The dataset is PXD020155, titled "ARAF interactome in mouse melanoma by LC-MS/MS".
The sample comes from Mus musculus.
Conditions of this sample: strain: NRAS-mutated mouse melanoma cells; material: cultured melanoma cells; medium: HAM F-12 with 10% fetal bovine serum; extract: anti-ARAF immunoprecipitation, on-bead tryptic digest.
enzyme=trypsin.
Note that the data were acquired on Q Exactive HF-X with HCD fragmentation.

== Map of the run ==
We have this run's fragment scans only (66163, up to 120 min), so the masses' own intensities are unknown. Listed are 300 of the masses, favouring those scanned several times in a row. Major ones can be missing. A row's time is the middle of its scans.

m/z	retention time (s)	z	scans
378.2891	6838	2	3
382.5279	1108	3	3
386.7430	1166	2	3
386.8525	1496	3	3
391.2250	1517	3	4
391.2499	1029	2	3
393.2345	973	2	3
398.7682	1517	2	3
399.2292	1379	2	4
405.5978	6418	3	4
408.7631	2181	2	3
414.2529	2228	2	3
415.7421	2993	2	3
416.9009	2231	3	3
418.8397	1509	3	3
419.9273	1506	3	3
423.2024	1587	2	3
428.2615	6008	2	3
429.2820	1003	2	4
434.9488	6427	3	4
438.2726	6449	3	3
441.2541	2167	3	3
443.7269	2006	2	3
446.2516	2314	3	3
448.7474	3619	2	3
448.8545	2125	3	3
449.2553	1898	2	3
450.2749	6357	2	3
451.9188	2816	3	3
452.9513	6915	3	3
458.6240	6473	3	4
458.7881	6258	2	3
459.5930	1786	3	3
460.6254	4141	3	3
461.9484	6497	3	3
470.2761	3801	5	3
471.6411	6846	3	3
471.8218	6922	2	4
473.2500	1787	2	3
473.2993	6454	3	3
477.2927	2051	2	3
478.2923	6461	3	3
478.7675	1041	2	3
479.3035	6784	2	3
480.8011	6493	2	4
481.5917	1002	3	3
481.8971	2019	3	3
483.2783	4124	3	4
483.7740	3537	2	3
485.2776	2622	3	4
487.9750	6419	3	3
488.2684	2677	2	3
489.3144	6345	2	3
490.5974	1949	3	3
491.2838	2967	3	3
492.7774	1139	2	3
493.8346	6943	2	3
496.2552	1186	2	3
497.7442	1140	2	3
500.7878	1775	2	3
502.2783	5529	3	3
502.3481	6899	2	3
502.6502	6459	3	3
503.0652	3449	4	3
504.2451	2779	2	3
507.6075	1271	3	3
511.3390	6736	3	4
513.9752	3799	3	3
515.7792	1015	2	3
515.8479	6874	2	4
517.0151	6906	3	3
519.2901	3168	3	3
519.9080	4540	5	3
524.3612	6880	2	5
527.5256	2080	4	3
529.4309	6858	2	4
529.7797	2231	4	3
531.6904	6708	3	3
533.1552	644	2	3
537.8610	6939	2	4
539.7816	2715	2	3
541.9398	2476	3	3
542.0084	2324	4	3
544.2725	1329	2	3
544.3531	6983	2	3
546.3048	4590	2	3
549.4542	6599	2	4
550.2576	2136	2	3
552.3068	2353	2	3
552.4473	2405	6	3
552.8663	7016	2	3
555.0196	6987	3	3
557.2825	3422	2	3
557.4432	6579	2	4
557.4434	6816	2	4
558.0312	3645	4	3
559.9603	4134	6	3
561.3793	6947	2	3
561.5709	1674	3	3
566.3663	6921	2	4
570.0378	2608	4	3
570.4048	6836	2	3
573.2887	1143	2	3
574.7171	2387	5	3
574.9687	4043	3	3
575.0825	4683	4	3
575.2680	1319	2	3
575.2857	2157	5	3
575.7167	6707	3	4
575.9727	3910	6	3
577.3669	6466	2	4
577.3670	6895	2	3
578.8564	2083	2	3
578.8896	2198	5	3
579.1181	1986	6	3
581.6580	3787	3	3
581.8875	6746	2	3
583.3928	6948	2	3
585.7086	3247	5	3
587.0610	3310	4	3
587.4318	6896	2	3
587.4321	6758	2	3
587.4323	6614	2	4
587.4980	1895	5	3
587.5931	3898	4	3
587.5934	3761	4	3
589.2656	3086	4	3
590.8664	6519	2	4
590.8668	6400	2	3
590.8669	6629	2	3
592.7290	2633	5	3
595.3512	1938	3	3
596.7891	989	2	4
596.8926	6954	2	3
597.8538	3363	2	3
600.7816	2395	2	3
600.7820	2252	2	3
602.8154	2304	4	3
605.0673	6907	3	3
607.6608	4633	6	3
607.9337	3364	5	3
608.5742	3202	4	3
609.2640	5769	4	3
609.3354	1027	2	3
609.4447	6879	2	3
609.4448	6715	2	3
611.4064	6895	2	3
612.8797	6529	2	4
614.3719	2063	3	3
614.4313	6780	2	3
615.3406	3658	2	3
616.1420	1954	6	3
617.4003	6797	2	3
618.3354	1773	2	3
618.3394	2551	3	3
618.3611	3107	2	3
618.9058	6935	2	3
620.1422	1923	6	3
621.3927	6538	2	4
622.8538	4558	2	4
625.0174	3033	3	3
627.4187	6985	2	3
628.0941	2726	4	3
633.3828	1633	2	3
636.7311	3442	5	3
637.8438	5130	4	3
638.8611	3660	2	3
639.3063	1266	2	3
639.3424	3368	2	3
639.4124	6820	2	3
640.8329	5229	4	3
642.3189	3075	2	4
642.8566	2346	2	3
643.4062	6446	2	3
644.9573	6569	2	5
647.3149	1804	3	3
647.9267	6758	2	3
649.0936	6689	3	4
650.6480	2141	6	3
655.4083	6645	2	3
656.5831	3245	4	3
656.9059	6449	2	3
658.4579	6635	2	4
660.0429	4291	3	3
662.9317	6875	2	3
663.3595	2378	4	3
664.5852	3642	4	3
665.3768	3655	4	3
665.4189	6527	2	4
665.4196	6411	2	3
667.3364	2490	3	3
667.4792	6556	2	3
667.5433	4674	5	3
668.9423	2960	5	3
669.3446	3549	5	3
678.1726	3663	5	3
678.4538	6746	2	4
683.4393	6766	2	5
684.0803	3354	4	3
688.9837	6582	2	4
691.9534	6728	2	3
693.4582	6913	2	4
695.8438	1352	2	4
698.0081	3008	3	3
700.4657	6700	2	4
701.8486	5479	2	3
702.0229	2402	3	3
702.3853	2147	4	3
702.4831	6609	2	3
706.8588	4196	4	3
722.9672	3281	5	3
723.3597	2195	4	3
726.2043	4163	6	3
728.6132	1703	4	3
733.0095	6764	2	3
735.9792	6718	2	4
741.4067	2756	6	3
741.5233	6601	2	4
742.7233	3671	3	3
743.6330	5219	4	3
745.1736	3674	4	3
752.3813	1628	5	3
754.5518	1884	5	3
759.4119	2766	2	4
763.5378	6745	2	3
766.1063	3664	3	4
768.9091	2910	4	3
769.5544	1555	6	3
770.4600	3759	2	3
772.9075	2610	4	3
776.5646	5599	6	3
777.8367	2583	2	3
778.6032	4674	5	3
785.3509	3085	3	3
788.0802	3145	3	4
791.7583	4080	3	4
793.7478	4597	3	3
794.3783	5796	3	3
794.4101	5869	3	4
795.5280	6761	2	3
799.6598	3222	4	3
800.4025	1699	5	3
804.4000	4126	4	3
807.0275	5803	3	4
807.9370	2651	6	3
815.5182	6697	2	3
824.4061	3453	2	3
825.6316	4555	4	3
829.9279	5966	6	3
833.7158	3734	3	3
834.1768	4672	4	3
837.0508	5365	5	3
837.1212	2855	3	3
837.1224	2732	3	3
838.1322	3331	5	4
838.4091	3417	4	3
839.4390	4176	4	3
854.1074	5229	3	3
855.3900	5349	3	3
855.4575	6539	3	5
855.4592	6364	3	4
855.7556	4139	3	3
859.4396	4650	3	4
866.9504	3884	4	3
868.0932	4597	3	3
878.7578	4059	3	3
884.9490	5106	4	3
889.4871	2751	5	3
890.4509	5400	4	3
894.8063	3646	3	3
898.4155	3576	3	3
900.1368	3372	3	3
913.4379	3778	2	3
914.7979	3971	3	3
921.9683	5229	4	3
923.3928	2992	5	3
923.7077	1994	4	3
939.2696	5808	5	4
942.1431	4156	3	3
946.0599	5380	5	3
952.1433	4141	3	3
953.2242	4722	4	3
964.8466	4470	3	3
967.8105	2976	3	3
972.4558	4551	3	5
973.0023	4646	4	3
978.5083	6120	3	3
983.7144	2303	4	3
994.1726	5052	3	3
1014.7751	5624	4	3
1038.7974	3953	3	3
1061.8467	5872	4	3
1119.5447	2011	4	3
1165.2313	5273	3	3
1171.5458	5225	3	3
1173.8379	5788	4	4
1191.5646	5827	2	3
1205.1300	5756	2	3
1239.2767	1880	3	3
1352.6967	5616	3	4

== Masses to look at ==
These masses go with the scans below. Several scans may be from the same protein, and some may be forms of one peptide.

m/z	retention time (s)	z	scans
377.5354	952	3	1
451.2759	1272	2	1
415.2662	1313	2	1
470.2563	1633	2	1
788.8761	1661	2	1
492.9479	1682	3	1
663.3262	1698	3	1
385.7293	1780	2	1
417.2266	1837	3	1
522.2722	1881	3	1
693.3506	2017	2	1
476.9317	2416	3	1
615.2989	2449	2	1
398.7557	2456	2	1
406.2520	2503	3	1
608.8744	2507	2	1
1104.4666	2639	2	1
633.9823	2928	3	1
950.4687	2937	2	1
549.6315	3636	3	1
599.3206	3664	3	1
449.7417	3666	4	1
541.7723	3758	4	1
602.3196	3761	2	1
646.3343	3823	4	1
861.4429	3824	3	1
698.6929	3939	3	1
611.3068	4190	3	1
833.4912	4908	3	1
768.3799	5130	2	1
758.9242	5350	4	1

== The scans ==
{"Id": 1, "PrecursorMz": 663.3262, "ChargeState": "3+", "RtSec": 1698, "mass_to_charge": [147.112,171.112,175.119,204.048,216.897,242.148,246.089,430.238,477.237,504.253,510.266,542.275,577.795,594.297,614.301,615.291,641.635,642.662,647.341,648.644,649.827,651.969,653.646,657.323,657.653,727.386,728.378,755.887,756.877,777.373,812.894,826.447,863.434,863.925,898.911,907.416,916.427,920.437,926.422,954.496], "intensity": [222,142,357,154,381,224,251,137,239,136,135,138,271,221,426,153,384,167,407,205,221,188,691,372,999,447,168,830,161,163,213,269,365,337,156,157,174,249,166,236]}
Proposed peptides:
* MNTNPSRGPYHFRAPSR [90%]
Source protein: Large ribosomal subunit protein uL13 (Rpl13a, P19253)
Fragment annotation: {"175.119": "y1", "246.089": "b2", "430.238": "y4", "594.297": "y10++", "657.323": "parent-H2O+++", "657.653": "parent-NH3+++", "755.887": "y13-NH3++", "812.894": "y14-NH3++", "863.434": "y15-NH3++", "863.925": "b15++", "898.911": "b16-NH3++", "907.416": "b16++", "920.437": "y16-NH3++"}

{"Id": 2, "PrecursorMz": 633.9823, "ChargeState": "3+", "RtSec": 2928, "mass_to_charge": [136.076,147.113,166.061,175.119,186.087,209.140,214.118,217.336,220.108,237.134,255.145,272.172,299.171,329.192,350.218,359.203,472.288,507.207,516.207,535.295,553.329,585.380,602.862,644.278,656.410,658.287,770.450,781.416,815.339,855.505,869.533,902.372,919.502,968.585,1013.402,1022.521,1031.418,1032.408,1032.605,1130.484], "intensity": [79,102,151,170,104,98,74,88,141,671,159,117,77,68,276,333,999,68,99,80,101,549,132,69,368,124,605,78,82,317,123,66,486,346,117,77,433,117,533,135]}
Proposed peptides:
* SGQSFHGNSEVNAILSPR [99%]
Source protein: Pumilio homolog 2 (Pum2, Q80U58)
Fragment annotation: {"175.119": "y1", "186.087": "internal GQ", "214.118": "internal VN", "255.145": "y2-NH3", "272.172": "y2", "299.171": "internal NAI", "359.203": "y3", "472.288": "y4", "507.207": "b10-H2O++", "516.207": "b10++", "644.278": "b6", "656.410": "y6", "658.287": "b13++", "770.450": "y7", "815.339": "b8", "902.372": "b9", "1013.402": "b10-H2O", "1031.418": "b10", "1130.484": "b11"}

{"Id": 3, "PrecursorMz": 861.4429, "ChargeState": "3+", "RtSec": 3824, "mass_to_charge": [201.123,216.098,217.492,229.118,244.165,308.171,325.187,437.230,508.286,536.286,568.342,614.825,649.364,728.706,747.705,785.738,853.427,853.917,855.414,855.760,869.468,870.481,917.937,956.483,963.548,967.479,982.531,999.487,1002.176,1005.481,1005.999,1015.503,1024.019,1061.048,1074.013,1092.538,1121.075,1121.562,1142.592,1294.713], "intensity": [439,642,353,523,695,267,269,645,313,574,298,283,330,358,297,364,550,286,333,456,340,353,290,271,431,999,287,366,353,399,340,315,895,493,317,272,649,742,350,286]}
Proposed peptides:
* DLIGHIVEFSQDQHGSRFIQQK [90%]
Source protein: Pumilio homolog 2 (Pum2, Q80U58)
Fragment annotation: {"201.123": "a2", "216.098": "internal SQ", "229.118": "b2", "308.171": "internal IGH", "325.187": "b6++", "508.286": "a5", "536.286": "b5", "614.825": "y10++", "649.364": "b6", "747.705": "y19+++", "853.427": "y14++", "855.760": "parent-NH3+++", "917.937": "y15++", "963.548": "y8", "967.479": "y16++", "1015.503": "y17-NH3++", "1024.019": "y17++", "1092.538": "y18++", "1121.075": "y19++"}

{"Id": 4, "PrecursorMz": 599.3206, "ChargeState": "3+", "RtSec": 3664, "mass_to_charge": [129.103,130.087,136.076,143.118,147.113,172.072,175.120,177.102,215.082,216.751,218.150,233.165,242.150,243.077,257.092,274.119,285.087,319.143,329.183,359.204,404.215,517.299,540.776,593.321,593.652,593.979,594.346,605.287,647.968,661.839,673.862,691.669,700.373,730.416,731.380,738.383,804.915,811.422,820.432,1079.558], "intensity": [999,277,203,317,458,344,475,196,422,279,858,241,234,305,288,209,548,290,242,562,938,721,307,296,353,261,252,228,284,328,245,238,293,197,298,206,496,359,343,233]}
Proposed peptides:
* GLFRLESFESLRGER [90%]
Source protein: Rho guanine nucleotide exchange factor 2 (Arhgef2, Q60875)
Fragment annotation: {"143.118": "a2", "175.120": "y1", "359.204": "y6++", "540.776": "y9++", "593.321": "parent-H2O+++", "593.652": "parent-H2O+++ isotope", "661.839": "y11++", "700.373": "y6-NH3", "731.380": "y12-NH3++", "738.383": "b13-NH3++", "804.915": "y13-NH3++", "811.422": "b14++", "1079.558": "b9"}

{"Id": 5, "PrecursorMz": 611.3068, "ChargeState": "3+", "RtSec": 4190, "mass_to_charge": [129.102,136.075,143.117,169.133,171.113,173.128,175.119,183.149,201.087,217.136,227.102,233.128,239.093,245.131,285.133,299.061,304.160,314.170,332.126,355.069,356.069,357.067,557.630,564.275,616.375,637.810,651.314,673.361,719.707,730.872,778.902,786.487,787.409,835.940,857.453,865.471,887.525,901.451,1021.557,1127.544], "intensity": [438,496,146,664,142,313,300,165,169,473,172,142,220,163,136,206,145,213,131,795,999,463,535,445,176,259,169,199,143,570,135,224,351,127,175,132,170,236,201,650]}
Proposed peptides:
* LMEALFPEGPERWEK [90%]
Source protein: Rho guanine nucleotide exchange factor 2 (Arhgef2, Q60875)
Fragment annotation: {"129.102": "y1-H2O", "217.136": "a2", "245.131": "b2", "564.275": "y9++", "637.810": "y10++", "901.451": "y7", "1127.544": "y9"}

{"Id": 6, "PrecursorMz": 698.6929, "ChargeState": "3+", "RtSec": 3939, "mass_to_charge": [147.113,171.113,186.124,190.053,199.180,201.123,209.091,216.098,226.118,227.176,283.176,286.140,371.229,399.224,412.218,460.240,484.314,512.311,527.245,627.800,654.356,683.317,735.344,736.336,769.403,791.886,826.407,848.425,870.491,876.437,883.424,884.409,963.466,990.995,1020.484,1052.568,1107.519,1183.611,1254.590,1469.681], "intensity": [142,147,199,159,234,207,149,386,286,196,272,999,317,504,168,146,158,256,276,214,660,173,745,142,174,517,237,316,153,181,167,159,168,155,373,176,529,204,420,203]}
Proposed peptides:
* LGDLLISQFSGSNAEQMRK [99%]
Source protein: Rho guanine nucleotide exchange factor 2 (Arhgef2, Q60875)
Fragment annotation: {"147.113": "y1", "171.113": "b2", "199.180": "internal LL-CO", "201.123": "internal IS", "216.098": "internal SQ", "227.176": "internal LL", "286.140": "b3", "371.229": "a4", "399.224": "b4", "484.314": "a5", "512.311": "b5", "627.800": "y11++", "683.317": "y12-NH3++", "735.344": "y13++", "791.886": "y14++", "848.425": "y15++", "876.437": "y7", "963.466": "y8", "990.995": "y18++", "1020.484": "y9", "1107.519": "y10", "1254.590": "y11", "1469.681": "y13"}

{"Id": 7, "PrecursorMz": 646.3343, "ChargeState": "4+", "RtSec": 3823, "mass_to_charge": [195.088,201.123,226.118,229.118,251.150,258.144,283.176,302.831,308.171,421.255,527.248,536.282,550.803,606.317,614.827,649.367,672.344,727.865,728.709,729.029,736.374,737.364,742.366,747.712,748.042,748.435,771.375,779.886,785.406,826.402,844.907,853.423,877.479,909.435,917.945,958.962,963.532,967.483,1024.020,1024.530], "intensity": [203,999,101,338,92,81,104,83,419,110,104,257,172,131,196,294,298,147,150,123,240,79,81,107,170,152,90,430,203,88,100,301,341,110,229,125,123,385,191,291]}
Same neutral mass as scan 3, in a different charge state and at about the same time. The peaks in common include that scan's b6, y8, y10++, y14++, y15++, y16++, y17++ and y19+++.
Proposed peptides:
* DLIGHIVEFSQDQHGSRFIQQK [99%]
Source protein: Pumilio homolog 2 (Pum2, Q80U58)
Fragment annotation: {"195.088": "internal GH", "201.123": "a2", "229.118": "b2", "251.150": "internal HI", "258.144": "y2-NH3", "308.171": "internal IGH", "421.255": "internal LIGH", "536.282": "b5", "550.803": "y9++", "606.317": "y10-NH3++", "614.827": "y10++", "649.367": "b6", "672.344": "y11++", "727.865": "y12-NH3++", "728.709": "y18+++", "736.374": "y12++", "747.712": "y19+++", "748.042": "y19+++ isotope", "748.435": "b7", "771.375": "y13-NH3++", "779.886": "y13++", "785.406": "y20+++", "844.907": "y14-NH3++", "853.423": "y14++", "877.479": "b8", "909.435": "y15-NH3++", "917.945": "y15++", "958.962": "y16-NH3++", "963.532": "y8", "967.483": "y16++", "1024.020": "y17++", "1024.530": "y17++ isotope"}

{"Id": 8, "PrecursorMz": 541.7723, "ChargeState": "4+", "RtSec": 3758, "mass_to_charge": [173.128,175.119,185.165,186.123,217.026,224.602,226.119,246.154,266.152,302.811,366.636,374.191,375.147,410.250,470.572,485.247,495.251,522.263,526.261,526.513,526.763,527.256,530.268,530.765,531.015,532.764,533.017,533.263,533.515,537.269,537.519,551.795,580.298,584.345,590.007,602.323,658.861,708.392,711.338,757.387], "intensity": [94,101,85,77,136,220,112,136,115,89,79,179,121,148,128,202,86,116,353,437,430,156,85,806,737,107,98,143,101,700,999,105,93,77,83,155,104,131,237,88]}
Proposed peptides:
* GPVREGDVLTLLESEREAR plus a calcium ion in place of two protons (+37.947 Da), site not determined [90%]
Source protein: Small ribosomal subunit protein eS28 (Rps28, P62858)
Fragment annotation: {"175.119": "y1", "246.154": "y2", "266.152": "y4++", "366.636": "b7-NH3++", "374.191": "y6++", "375.147": "b7++", "410.250": "b4", "495.251": "y8++", "537.269": "parent-H2O++++", "537.519": "parent-NH3++++", "551.795": "y9++", "602.323": "y10++", "658.861": "y11++", "708.392": "y12++", "757.387": "y13-NH3++"}

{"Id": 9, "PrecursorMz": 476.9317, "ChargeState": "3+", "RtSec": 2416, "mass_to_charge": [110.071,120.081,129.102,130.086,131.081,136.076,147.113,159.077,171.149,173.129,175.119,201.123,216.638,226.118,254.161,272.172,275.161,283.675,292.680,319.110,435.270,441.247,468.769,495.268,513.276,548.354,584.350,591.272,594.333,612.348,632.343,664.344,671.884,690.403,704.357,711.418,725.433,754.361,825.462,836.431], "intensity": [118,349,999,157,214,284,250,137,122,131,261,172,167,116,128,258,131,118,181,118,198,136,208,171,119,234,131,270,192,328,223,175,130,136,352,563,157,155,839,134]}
Proposed peptides:
* ELRNVLLNNSEK [90%]
Source protein: RNA cytosine C(5)-methyltransferase NSUN2 (Nsun2, Q1HFZ0)
Fragment annotation: {"129.102": "y1-H2O", "130.086": "y1-NH3", "147.113": "y1", "495.268": "b4-H2O", "513.276": "b4", "584.350": "a5", "591.272": "y5", "594.333": "b5-H2O", "612.348": "b5", "704.357": "y6", "725.433": "b6"}
Apparently also in the isolation window: KNYIFLR [z=2] - y1 175.119, y3 435.270, y4 548.354, y5 711.418, y6 825.462

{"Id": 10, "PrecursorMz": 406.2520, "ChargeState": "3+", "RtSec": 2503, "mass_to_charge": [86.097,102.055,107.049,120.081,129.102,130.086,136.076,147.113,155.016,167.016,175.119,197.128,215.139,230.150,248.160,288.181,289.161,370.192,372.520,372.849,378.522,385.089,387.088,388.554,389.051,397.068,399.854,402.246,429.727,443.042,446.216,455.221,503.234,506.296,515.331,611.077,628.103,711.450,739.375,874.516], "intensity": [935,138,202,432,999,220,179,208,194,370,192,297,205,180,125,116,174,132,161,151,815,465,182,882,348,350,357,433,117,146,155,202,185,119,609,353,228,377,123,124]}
Proposed peptides:
* ITKYPVLINR [99%]
Source protein: Rho guanine nucleotide exchange factor 2 (Arhgef2, Q60875)
Fragment annotation: {"86.097": "imm. L/I", "136.076": "imm. Y", "175.119": "y1", "197.128": "b2-H2O", "215.139": "b2", "289.161": "y2", "402.246": "y3", "506.296": "b4", "515.331": "y4", "711.450": "y6", "874.516": "y7"}

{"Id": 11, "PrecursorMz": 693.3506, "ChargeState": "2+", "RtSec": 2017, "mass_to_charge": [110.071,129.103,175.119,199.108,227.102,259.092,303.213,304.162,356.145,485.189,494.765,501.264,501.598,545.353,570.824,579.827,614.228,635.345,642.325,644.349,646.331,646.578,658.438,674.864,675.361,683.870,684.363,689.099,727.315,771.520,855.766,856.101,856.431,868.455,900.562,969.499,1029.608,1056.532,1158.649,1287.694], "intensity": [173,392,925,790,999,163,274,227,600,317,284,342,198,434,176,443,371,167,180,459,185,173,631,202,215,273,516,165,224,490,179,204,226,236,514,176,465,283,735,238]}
Proposed peptides:
* ESLSTSSDLYKR [90%]
Source protein: Pumilio homolog 2 (Pum2, Q80U58)
Fragment annotation: {"175.119": "y1", "303.213": "y2", "868.455": "y7", "969.499": "y8", "1056.532": "y9"}

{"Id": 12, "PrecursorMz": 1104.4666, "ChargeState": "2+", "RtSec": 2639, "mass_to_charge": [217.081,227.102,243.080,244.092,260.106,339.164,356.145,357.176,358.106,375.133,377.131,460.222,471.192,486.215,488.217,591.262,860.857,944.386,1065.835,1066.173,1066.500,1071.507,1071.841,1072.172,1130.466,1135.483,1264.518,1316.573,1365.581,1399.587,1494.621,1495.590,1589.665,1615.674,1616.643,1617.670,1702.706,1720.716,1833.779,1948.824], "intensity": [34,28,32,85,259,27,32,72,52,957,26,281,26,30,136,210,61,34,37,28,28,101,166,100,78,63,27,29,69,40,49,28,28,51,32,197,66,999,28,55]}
Proposed peptides:
* MQDIPEETESRDGEPTASES [90%]
Source protein: Rho guanine nucleotide exchange factor 2 (Arhgef2, Q60875)
Fragment annotation: {"217.081": "y2-H2O", "227.102": "internal PE", "243.080": "b2-NH3", "244.092": "internal QD", "260.106": "b2", "356.145": "internal PEE", "357.176": "internal QDI", "358.106": "b3-NH3", "375.133": "b3", "460.222": "a4", "471.192": "b4-NH3", "486.215": "internal PTASE", "488.217": "b4", "591.262": "y6", "860.857": "y16++", "1135.483": "y11", "1264.518": "y12", "1316.573": "b11", "1365.581": "y13", "1494.621": "y14", "1589.665": "a14", "1617.670": "b14", "1702.706": "y16-H2O", "1720.716": "y16", "1833.779": "y17", "1948.824": "y18"}

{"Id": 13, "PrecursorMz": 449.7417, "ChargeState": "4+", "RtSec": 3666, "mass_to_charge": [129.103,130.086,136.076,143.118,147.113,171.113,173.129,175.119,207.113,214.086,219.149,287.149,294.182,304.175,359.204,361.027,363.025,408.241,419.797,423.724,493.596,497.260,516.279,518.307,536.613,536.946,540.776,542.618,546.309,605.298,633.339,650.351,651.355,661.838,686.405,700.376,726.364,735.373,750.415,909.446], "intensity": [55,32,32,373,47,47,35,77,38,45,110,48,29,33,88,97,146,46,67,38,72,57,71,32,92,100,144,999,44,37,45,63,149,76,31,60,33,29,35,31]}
Same neutral mass as scan 4, in a different charge state and at about the same time. Shared peaks include scan 4's y1, y6++, y9++ and y11++.
Proposed peptides:
* GLFRLESFESLRGER [99%]
Source protein: Rho guanine nucleotide exchange factor 2 (Arhgef2, Q60875)
Fragment annotation: {"143.118": "a2", "171.113": "b2", "175.119": "y1", "304.175": "internal FR", "359.204": "y6++", "423.724": "y7++", "493.596": "y12+++", "497.260": "y8++", "540.776": "y9++", "542.618": "y13+++", "605.298": "y10++", "661.838": "y11++", "700.376": "y6-NH3"}

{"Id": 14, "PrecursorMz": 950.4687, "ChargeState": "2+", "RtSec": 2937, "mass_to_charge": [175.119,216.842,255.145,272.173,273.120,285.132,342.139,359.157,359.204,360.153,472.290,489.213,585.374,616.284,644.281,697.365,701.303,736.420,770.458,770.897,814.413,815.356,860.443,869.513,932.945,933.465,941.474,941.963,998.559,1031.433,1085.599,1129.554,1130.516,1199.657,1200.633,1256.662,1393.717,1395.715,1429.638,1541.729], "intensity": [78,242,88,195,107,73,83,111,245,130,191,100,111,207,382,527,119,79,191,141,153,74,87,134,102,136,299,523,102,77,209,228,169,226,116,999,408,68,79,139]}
The same neutral mass as scan 2, in a different charge state and at about the same time. Recurring here: that scan's b6, b8, b10, y1, y2, y3, y4 and y7.
Proposed peptides:
* SGQSFHGNSEVNAILSPR [99%]
Source protein: Pumilio homolog 2 (Pum2, Q80U58)
Fragment annotation: {"175.119": "y1", "255.145": "y2-NH3", "272.173": "y2", "273.120": "b3", "342.139": "b4-H2O", "359.204": "y3", "360.153": "b4", "472.290": "y4", "489.213": "b5-H2O", "585.374": "y5", "616.284": "a6", "644.281": "b6", "697.365": "y13++", "701.303": "b7", "770.458": "y7", "770.897": "y14++", "814.413": "y15++", "815.356": "b8", "869.513": "y8", "941.474": "parent-H2O++", "941.963": "parent-NH3++", "998.559": "y9", "1031.433": "b10", "1085.599": "y10", "1199.657": "y11", "1256.662": "y12", "1393.717": "y13", "1541.729": "b15"}

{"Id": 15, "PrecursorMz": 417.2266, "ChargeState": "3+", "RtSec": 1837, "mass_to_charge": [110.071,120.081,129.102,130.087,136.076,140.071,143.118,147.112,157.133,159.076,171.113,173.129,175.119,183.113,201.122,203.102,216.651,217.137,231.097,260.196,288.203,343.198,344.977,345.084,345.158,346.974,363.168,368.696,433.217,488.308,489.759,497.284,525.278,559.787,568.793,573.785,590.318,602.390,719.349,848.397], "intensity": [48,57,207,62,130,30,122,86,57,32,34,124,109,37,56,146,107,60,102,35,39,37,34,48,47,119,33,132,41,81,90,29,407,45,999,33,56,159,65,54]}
Proposed peptides:
* ISALEGYRGQR [99%]
Source protein: Asparagine--tRNA ligase, cytoplasmic (Nars1, Q8BP47)
Fragment annotation: {"136.076": "imm. Y", "159.076": "internal SA", "173.129": "a2", "175.119": "y1", "183.113": "b2-H2O", "201.122": "b2", "368.696": "y6++", "433.217": "y7++", "489.759": "y8++", "525.278": "y9++", "559.787": "y10-H2O++", "568.793": "y10++", "848.397": "y7-NH3"}

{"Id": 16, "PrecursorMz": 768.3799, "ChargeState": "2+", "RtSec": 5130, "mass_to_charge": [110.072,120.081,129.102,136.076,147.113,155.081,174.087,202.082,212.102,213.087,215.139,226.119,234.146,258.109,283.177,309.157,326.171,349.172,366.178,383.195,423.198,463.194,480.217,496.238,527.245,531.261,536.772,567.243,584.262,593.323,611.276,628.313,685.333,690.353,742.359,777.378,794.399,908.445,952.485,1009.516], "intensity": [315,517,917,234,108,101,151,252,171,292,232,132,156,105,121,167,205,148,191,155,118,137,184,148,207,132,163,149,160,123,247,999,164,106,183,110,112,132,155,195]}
Proposed peptides:
* NSPDLGPIGGPPNGML [90%]
Source protein: Pumilio homolog 2 (Pum2, Q80U58)
Fragment annotation: {"174.087": "a2", "202.082": "b2", "212.102": "internal GGP", "309.157": "internal PPN", "326.171": "internal PDL", "366.178": "internal GPPN", "383.195": "internal PDLG", "527.245": "b5", "531.261": "y5", "567.243": "b6-NH3", "584.262": "b6", "611.276": "y6-NH3", "628.313": "y6", "685.333": "y7", "742.359": "y8", "777.378": "b8-NH3", "794.399": "b8", "908.445": "b10", "952.485": "y10", "1009.516": "y11"}

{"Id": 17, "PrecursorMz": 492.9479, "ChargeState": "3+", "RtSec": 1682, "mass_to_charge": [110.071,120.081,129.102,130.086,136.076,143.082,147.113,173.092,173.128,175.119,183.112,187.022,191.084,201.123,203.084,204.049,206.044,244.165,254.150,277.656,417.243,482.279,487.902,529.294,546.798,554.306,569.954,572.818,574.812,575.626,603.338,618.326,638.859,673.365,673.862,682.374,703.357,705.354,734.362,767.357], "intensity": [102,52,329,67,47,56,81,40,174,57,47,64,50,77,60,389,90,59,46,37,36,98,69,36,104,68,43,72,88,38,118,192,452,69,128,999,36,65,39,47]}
Compared with scan 15, the neutral mass is about 227.16 Da heavier. Shared peaks include that scan's b2. Moved by the same mass, divided by the ion's charge: that scan's y6++ to 482.279 (y8++ here), y7++ to 546.798 (y9++ here), y8++ to 603.338 (y10++ here), y9++ to 638.859 (y11++ here), y10++ to 682.374 (y12++ here).
Proposed peptides:
* ISALEGYRGQRVK [99%]
Source protein: Asparagine--tRNA ligase, cytoplasmic (Nars1, Q8BP47)
Fragment annotation: {"129.102": "y1-H2O", "130.086": "y1-NH3", "136.076": "imm. Y", "147.113": "y1", "173.128": "a2", "183.112": "b2-H2O", "201.123": "b2", "244.165": "a3", "254.150": "b3-H2O", "482.279": "y8++", "546.798": "y9++", "603.338": "y10++", "638.859": "y11++", "673.365": "y12-H2O++", "673.862": "y12-NH3++", "682.374": "y12++", "734.362": "b7"}

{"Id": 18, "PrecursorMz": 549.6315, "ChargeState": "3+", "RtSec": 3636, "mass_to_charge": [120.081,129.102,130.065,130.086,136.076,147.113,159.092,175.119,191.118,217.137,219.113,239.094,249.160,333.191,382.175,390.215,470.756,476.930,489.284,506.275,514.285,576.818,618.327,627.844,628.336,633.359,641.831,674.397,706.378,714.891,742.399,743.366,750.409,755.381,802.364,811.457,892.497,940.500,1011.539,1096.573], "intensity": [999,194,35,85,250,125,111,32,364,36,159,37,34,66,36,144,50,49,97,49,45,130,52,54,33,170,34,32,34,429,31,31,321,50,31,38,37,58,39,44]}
Proposed peptides:
* FAYLGRLAHEVGWK [99%]
Source protein: Large ribosomal subunit protein uL13 (Rpl13a, P19253)
Fragment annotation: {"120.081": "imm. F", "129.102": "y1-H2O", "130.086": "y1-NH3", "136.076": "imm. Y", "147.113": "y1", "159.092": "imm. W", "191.118": "a2", "219.113": "b2", "333.191": "y2", "382.175": "b3", "390.215": "y3", "476.930": "y12+++", "489.284": "y4", "506.275": "b9-H2O++", "576.818": "y10++", "618.327": "y5", "633.359": "y11++", "706.378": "y12-NH3++", "714.891": "y12++", "750.409": "y13++", "755.381": "y6", "892.497": "b8", "1011.539": "b9-H2O"}

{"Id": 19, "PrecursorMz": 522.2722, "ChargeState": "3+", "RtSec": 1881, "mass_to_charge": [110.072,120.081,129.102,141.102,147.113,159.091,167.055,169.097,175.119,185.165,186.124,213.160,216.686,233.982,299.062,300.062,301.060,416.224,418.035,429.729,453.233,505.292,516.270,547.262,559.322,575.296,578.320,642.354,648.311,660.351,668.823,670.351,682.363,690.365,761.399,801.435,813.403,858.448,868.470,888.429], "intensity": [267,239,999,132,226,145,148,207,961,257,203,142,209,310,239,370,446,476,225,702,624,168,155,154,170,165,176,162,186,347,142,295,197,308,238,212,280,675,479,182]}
Proposed peptides:
* LRYNRSDIMPSGR [90%]
Source protein: Pumilio homolog 2 (Pum2, Q80U58)
Fragment annotation: {"175.119": "y1", "416.224": "y4", "453.233": "b7++", "516.270": "parent-H2O+++", "547.262": "y5", "575.296": "b9++", "648.311": "y11++", "660.351": "y6", "888.429": "b7-NH3"}
Apparently also in the isolation window: GKPAMGDVLR [z=2] - b2 186.124, y5 559.322, y6 690.365, y7 761.399, y8 858.448

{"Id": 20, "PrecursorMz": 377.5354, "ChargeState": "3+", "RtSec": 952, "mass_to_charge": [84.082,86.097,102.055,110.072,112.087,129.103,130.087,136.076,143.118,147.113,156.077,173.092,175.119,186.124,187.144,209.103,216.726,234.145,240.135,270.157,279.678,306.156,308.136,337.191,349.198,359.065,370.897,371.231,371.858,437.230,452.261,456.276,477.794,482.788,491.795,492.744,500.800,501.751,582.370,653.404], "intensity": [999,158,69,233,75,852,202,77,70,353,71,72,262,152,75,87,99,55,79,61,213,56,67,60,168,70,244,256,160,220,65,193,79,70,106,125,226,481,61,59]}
Proposed peptides:
* KEAEDNLRR [99%]
Source protein: Asparagine--tRNA ligase, cytoplasmic (Nars1, Q8BP47)
Fragment annotation: {"84.082": "imm. K-NH3", "86.097": "imm. L/I", "102.055": "imm. E", "112.087": "imm. R-NH3", "175.119": "y1", "240.135": "b2-H2O", "279.678": "y4++", "337.191": "y5++", "371.858": "parent-NH3+++", "437.230": "y7++", "492.744": "y8-H2O++", "501.751": "y8++"}

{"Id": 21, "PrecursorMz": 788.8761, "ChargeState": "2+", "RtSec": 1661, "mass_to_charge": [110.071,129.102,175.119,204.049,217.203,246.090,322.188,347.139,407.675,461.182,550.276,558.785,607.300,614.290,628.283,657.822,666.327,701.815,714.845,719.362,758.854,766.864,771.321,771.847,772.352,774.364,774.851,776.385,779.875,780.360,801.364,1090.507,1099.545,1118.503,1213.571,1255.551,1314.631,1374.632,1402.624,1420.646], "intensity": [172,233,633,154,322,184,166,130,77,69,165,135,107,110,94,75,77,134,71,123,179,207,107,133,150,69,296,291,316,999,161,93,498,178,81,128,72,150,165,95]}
Compared with scan 1, this peptide measures about 411.22 Da lighter. Recurring here: scan 1's b2 and y1. Shifted by that mass, divided by the ion's charge: that scan's b16++ to 701.815 (b12++ here).
Proposed peptides:
* MNTNPSRGPYHFR [99%]
Source protein: Large ribosomal subunit protein uL13 (Rpl13a, P19253)
Fragment annotation: {"110.071": "imm. H", "175.119": "y1", "246.090": "b2", "322.188": "y2", "347.139": "b3", "461.182": "b4", "550.276": "y9-NH3++", "558.785": "y9++", "607.300": "y10-NH3++", "628.283": "b11++", "657.822": "y11-NH3++", "666.327": "y11++", "701.815": "b12++", "714.845": "y12-NH3++", "719.362": "y5", "776.385": "y6", "779.875": "parent-H2O++", "780.360": "parent-NH3++", "801.364": "b7", "1090.507": "a10", "1099.545": "y9-NH3", "1118.503": "b10", "1213.571": "y10-NH3", "1255.551": "b11", "1314.631": "y11-NH3", "1374.632": "a12", "1402.624": "b12"}

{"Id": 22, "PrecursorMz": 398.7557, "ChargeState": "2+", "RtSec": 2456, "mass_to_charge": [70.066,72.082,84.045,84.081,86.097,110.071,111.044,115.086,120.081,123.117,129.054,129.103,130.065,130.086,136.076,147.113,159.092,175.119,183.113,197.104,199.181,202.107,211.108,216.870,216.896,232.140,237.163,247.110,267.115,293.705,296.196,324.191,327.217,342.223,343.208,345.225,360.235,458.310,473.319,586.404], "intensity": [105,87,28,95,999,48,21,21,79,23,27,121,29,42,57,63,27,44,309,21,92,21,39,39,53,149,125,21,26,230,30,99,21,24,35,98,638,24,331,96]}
Proposed peptides:
* (-17.03)-QVLLGRK [90%]
Source protein: Large ribosomal subunit protein uL13 (Rpl13a, P19253)
Fragment annotation: {"72.082": "imm. V", "84.045": "a1", "84.081": "imm. K-NH3", "86.097": "imm. L/I", "129.103": "y1-H2O", "130.086": "y1-NH3", "147.113": "y1", "183.113": "a2", "211.108": "b2", "237.163": "y4++", "293.705": "y5++", "296.196": "a3", "324.191": "b3", "342.223": "y3-H2O", "343.208": "y3-NH3", "360.235": "y3", "473.319": "y4", "586.404": "y5"}

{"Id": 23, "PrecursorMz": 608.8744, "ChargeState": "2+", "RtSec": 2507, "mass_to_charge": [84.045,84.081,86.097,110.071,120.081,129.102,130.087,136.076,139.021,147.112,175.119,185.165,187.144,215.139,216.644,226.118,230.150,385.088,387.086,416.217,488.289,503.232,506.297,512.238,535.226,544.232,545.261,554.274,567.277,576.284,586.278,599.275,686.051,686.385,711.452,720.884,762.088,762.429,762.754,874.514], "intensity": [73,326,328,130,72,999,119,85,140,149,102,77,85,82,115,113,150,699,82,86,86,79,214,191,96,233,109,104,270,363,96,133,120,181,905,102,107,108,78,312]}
Same neutral mass as scan 10, at another charge and at about the same time. Recurring here: that scan's b2, b4, y1, y6 and y7.
Proposed peptides:
* ITKYPVLINR [90%]
Source protein: Rho guanine nucleotide exchange factor 2 (Arhgef2, Q60875)
Fragment annotation: {"84.081": "imm. K-NH3", "86.097": "imm. L/I", "136.076": "imm. Y", "175.119": "y1", "187.144": "a2", "215.139": "b2", "488.289": "b4-H2O", "506.297": "b4", "711.452": "y6", "874.514": "y7"}

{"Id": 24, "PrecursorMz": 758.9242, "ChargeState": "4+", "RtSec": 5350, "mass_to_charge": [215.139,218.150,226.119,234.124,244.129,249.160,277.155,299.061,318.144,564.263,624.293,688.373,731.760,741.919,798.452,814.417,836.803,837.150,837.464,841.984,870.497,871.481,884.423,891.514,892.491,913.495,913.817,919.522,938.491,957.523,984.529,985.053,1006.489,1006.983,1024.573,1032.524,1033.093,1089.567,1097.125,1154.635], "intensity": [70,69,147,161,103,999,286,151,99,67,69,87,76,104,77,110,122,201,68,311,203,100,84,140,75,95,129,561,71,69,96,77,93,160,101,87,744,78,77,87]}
Proposed peptides:
* YIFTSLDKPSVVSLQNLIVRDIANQAK [90%]
Source protein: Rho guanine nucleotide exchange factor 2 (Arhgef2, Q60875)
Fragment annotation: {"218.150": "y2", "244.129": "internal DK", "249.160": "a2", "277.155": "b2", "731.760": "y20+++", "741.919": "y13++", "798.452": "y14++", "836.803": "y23+++", "841.984": "y15++", "870.497": "y24+++", "891.514": "y16++", "919.522": "y25+++", "1024.573": "y19-NH3++", "1033.093": "y19++", "1097.125": "y20++", "1154.635": "y21++"}

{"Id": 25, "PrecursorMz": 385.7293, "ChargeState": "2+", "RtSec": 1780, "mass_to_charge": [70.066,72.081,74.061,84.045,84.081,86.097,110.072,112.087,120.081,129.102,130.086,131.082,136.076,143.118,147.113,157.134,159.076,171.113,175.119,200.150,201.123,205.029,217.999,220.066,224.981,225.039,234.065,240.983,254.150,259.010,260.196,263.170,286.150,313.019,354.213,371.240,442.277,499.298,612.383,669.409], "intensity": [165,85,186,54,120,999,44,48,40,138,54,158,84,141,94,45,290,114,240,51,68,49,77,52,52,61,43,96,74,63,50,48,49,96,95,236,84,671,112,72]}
Proposed peptides:
* TGLGAPVR [99%]
Source protein: Pumilio homolog 2 (Pum2, Q80U58)
Fragment annotation: {"70.066": "imm. P", "72.081": "imm. V", "74.061": "a1", "86.097": "imm. L/I", "112.087": "imm. R-NH3", "131.082": "a2", "143.118": "internal GL-CO", "159.076": "b2", "171.113": "internal GL", "175.119": "y1", "254.150": "b3-H2O", "354.213": "y3-NH3", "371.240": "y3", "442.277": "y4", "499.298": "y5", "612.383": "y6", "669.409": "y7"}

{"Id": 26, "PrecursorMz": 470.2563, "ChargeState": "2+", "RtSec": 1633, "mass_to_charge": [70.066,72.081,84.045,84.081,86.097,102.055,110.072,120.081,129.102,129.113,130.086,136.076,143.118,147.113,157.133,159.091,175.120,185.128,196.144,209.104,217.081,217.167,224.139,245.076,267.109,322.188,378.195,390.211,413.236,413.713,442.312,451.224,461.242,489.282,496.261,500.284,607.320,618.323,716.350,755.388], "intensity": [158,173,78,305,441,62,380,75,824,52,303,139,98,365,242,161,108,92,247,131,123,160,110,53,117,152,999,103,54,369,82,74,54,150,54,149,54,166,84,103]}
Compared with scan 18, this peptide measures about 707.37 Da lighter. The peaks in common include scan 18's y1, y3, y4, y5 and y6. Shifted by that mass: scan 18's b8 to 185.128 (b2 here).
Proposed peptides:
* LAHEVGWK [99%]
Source protein: Large ribosomal subunit protein uL13 (Rpl13a, P19253)
Fragment annotation: {"72.081": "imm. V", "84.045": "imm. E-H2O", "84.081": "imm. K-NH3", "86.097": "imm. L/I", "102.055": "imm. E", "110.072": "imm. H", "129.102": "y1-H2O", "130.086": "y1-NH3", "147.113": "y1", "157.133": "a2", "159.091": "imm. W", "185.128": "b2", "209.104": "internal AH", "267.109": "internal HE", "322.188": "b3", "378.195": "y6++", "390.211": "y3", "413.713": "y7++", "489.282": "y4", "607.320": "b6", "618.323": "y5", "755.388": "y6"}

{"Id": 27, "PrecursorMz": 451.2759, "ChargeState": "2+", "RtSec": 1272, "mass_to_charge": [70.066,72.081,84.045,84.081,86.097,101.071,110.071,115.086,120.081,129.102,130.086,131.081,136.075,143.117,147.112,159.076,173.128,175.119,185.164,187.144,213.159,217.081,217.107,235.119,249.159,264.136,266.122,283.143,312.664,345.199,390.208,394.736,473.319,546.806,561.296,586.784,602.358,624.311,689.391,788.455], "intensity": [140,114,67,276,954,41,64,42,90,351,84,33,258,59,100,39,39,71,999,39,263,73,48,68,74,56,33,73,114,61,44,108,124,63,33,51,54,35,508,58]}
Proposed peptides:
* IVSEIRGK [99%]
Source protein: Pumilio homolog 2 (Pum2, Q80U58)
Fragment annotation: {"72.081": "imm. V", "84.045": "imm. E-H2O", "84.081": "imm. K-NH3", "86.097": "imm. L/I", "129.102": "y1-H2O", "130.086": "y1-NH3", "147.112": "y1", "185.164": "a2", "213.159": "b2", "217.081": "internal SE", "345.199": "y6++", "394.736": "y7++", "473.319": "y4", "602.358": "y5", "689.391": "y6", "788.455": "y7"}

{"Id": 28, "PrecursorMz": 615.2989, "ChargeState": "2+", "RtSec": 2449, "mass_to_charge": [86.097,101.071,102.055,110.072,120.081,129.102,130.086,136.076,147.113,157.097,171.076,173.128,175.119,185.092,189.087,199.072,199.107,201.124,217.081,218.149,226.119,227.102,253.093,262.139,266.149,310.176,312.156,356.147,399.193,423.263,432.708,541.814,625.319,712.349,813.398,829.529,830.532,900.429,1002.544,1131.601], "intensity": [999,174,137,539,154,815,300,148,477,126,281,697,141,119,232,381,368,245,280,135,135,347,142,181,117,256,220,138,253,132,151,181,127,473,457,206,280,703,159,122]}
Compared with scan 11, the neutral mass is about 156.10 Da lighter. Shifted by that mass: scan 11's y2 to 147.113 (y1 here), y7 to 712.349 (y6 here), y8 to 813.398 (y7 here), y9 to 900.429 (y8 here).
Proposed peptides:
* ESLSTSSDLYK [99%]
Source protein: Pumilio homolog 2 (Pum2, Q80U58)
Fragment annotation: {"86.097": "imm. L/I", "102.055": "a1", "129.102": "y1-H2O", "130.086": "y1-NH3", "136.076": "imm. Y", "147.113": "y1", "173.128": "internal SL-CO", "189.087": "a2", "199.072": "b2-H2O", "201.124": "internal SL", "217.081": "b2", "310.176": "y2", "312.156": "b3-H2O", "423.263": "y3", "625.319": "y5", "712.349": "y6", "813.398": "y7", "900.429": "y8"}

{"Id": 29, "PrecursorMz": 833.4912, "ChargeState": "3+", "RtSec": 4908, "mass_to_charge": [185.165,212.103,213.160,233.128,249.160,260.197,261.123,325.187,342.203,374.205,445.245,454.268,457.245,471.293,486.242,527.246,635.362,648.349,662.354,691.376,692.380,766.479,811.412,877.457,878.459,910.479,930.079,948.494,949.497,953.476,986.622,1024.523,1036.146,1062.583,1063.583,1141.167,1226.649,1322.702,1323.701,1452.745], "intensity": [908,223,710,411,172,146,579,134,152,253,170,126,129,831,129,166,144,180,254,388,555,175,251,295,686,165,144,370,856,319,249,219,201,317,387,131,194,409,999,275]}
Proposed peptides:
* (+42.01)-AEGQVLVLDGRGHLLGRLAAIVAK [90%]
Source protein: Large ribosomal subunit protein uL13 (Rpl13a, P19253)
Fragment annotation: {"527.246": "b5", "766.479": "y15++", "930.079": "y18++", "949.497": "b9-H2O", "986.622": "y19++", "1024.523": "b10", "1036.146": "y20++", "1141.167": "b22++"}
Apparently also in the isolation window: IVEPYIAWGYPNLK [z=2] - b2 213.160, y2 260.197, b3 342.203, y4 471.293, y6 691.376, y7 877.457, y8 948.494

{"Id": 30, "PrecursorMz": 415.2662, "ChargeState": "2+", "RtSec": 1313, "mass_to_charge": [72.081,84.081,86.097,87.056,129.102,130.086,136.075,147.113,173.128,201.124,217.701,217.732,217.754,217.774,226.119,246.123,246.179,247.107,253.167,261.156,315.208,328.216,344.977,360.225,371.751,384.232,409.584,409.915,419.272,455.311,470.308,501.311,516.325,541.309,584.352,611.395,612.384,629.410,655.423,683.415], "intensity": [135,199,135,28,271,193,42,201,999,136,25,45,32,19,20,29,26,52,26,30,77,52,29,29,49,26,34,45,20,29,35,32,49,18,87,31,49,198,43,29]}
Proposed peptides:
* SIIRNVK [99%]
Source protein: Small ribosomal subunit protein eS28 (Rps28, P62858)
Fragment annotation: {"72.081": "imm. V", "84.081": "imm. K-NH3", "86.097": "imm. L/I", "87.056": "imm. N", "129.102": "y1-H2O", "130.086": "y1-NH3", "147.113": "y1", "173.128": "a2", "201.124": "b2", "246.179": "y2", "315.208": "y5++", "360.225": "y3", "371.751": "y6++", "384.232": "internal IRN", "470.308": "b4", "516.325": "y4", "584.352": "b5", "612.384": "y5-NH3", "629.410": "y5", "655.423": "a6", "683.415": "b6"}

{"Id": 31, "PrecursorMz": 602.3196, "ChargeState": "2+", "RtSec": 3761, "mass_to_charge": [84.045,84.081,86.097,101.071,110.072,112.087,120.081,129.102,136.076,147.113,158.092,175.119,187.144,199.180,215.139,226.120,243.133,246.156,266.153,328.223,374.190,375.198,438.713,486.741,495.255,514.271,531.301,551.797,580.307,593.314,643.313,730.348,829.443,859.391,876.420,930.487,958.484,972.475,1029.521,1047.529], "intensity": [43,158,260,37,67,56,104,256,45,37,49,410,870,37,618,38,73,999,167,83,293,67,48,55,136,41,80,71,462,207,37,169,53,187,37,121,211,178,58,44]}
Compared with scan 8, this peptide measures about 960.44 Da lighter. Shared peaks include that scan's y1, y2, y6++, y8++ and y9++.
Proposed peptides:
* TLLESEREAR [99%]
Source protein: Small ribosomal subunit protein eS28 (Rps28, P62858)
Fragment annotation: {"84.045": "imm. E-H2O", "86.097": "imm. L/I", "112.087": "imm. R-NH3", "158.092": "y1-NH3", "175.119": "y1", "187.144": "a2", "215.139": "b2", "243.133": "internal LE", "246.156": "y2", "328.223": "b3", "374.190": "y6++", "375.198": "y3", "438.713": "y7++", "486.741": "y8-NH3++", "495.255": "y8++", "514.271": "y4-NH3", "531.301": "y4", "551.797": "y9++", "593.314": "parent-H2O++", "643.313": "y5-NH3", "730.348": "y6-NH3", "829.443": "b7", "859.391": "y7-NH3", "876.420": "y7", "930.487": "a8", "958.484": "b8", "972.475": "y8-NH3", "1029.521": "b9"}

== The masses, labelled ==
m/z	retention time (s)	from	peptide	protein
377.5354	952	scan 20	KEAEDNLRR	Nars1
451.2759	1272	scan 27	IVSEIRGK	Pum2
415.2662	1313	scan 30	SIIRNVK	Rps28
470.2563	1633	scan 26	LAHEVGWK	Rpl13a
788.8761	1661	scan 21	MNTNPSRGPYHFR	Rpl13a
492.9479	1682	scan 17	ISALEGYRGQRVK	Nars1
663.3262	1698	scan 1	MNTNPSRGPYHFRAPSR	Rpl13a
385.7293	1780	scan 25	TGLGAPVR	Pum2
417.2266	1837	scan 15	ISALEGYRGQR	Nars1
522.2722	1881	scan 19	LRYNRSDIMPSGR	Pum2
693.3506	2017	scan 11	ESLSTSSDLYKR	Pum2
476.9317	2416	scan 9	ELRNVLLNNSEK	Nsun2
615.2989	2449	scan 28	ESLSTSSDLYK	Pum2
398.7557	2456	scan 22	(-17.03)-QVLLGRK	Rpl13a
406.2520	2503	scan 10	ITKYPVLINR	Arhgef2
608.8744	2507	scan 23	ITKYPVLINR	Arhgef2
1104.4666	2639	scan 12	MQDIPEETESRDGEPTASES	Arhgef2
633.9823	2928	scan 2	SGQSFHGNSEVNAILSPR	Pum2
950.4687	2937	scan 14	SGQSFHGNSEVNAILSPR	Pum2
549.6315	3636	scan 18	FAYLGRLAHEVGWK	Rpl13a
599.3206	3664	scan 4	GLFRLESFESLRGER	Arhgef2
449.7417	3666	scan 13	GLFRLESFESLRGER	Arhgef2
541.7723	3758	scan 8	GPVREGDVLTLLESEREAR with a calcium ion in place of two protons (+37.947 Da) (unlocalised)	Rps28
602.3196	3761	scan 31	TLLESEREAR	Rps28
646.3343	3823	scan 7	DLIGHIVEFSQDQHGSRFIQQK	Pum2
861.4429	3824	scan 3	DLIGHIVEFSQDQHGSRFIQQK	Pum2
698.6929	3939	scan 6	LGDLLISQFSGSNAEQMRK	Arhgef2
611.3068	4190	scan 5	LMEALFPEGPERWEK	Arhgef2
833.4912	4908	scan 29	(+42.01)-AEGQVLVLDGRGHLLGRLAAIVAK	Rpl13a
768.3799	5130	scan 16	NSPDLGPIGGPPNGML	Pum2
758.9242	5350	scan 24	YIFTSLDKPSVVSLQNLIVRDIANQAK	Arhgef2

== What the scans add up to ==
- Scans 1, 18, 21, 22, 26 and 29: 6 peptides of Large ribosomal subunit protein uL13 (Rpl13a, P19253). These scans cover residues 2-32, 62-78 and 135-148 of its 203 residues.
- Scans 2, 3, 7, 11, 14, 16, 19, 25, 27 and 28: 8 peptides of Pumilio homolog 2 (Pum2, Q80U58). These scans cover residues 67-84, 452-459, 586-597, 695-707, 726-747, 941-948 and 1051-1066 of its 1066 residues.
- Scans 4, 5, 6, 10, 12, 13, 23 and 24: 6 peptides of Rho guanine nucleotide exchange factor 2 (Arhgef2, Q60875). These scans cover residues 319-337, 392-401, 511-537, 640-654, 761-775 and 966-985 of its 985 residues.
- Scans 8, 30 and 31: 3 peptides of Small ribosomal subunit protein eS28 (Rps28, P62858). These scans cover residues 41-66 of its 69 residues.
- Scans 15, 17 and 20: 3 peptides of Asparagine--tRNA ligase, cytoplasmic (Nars1, Q8BP47). These scans cover residues 94-102 and 128-140 of its 559 residues.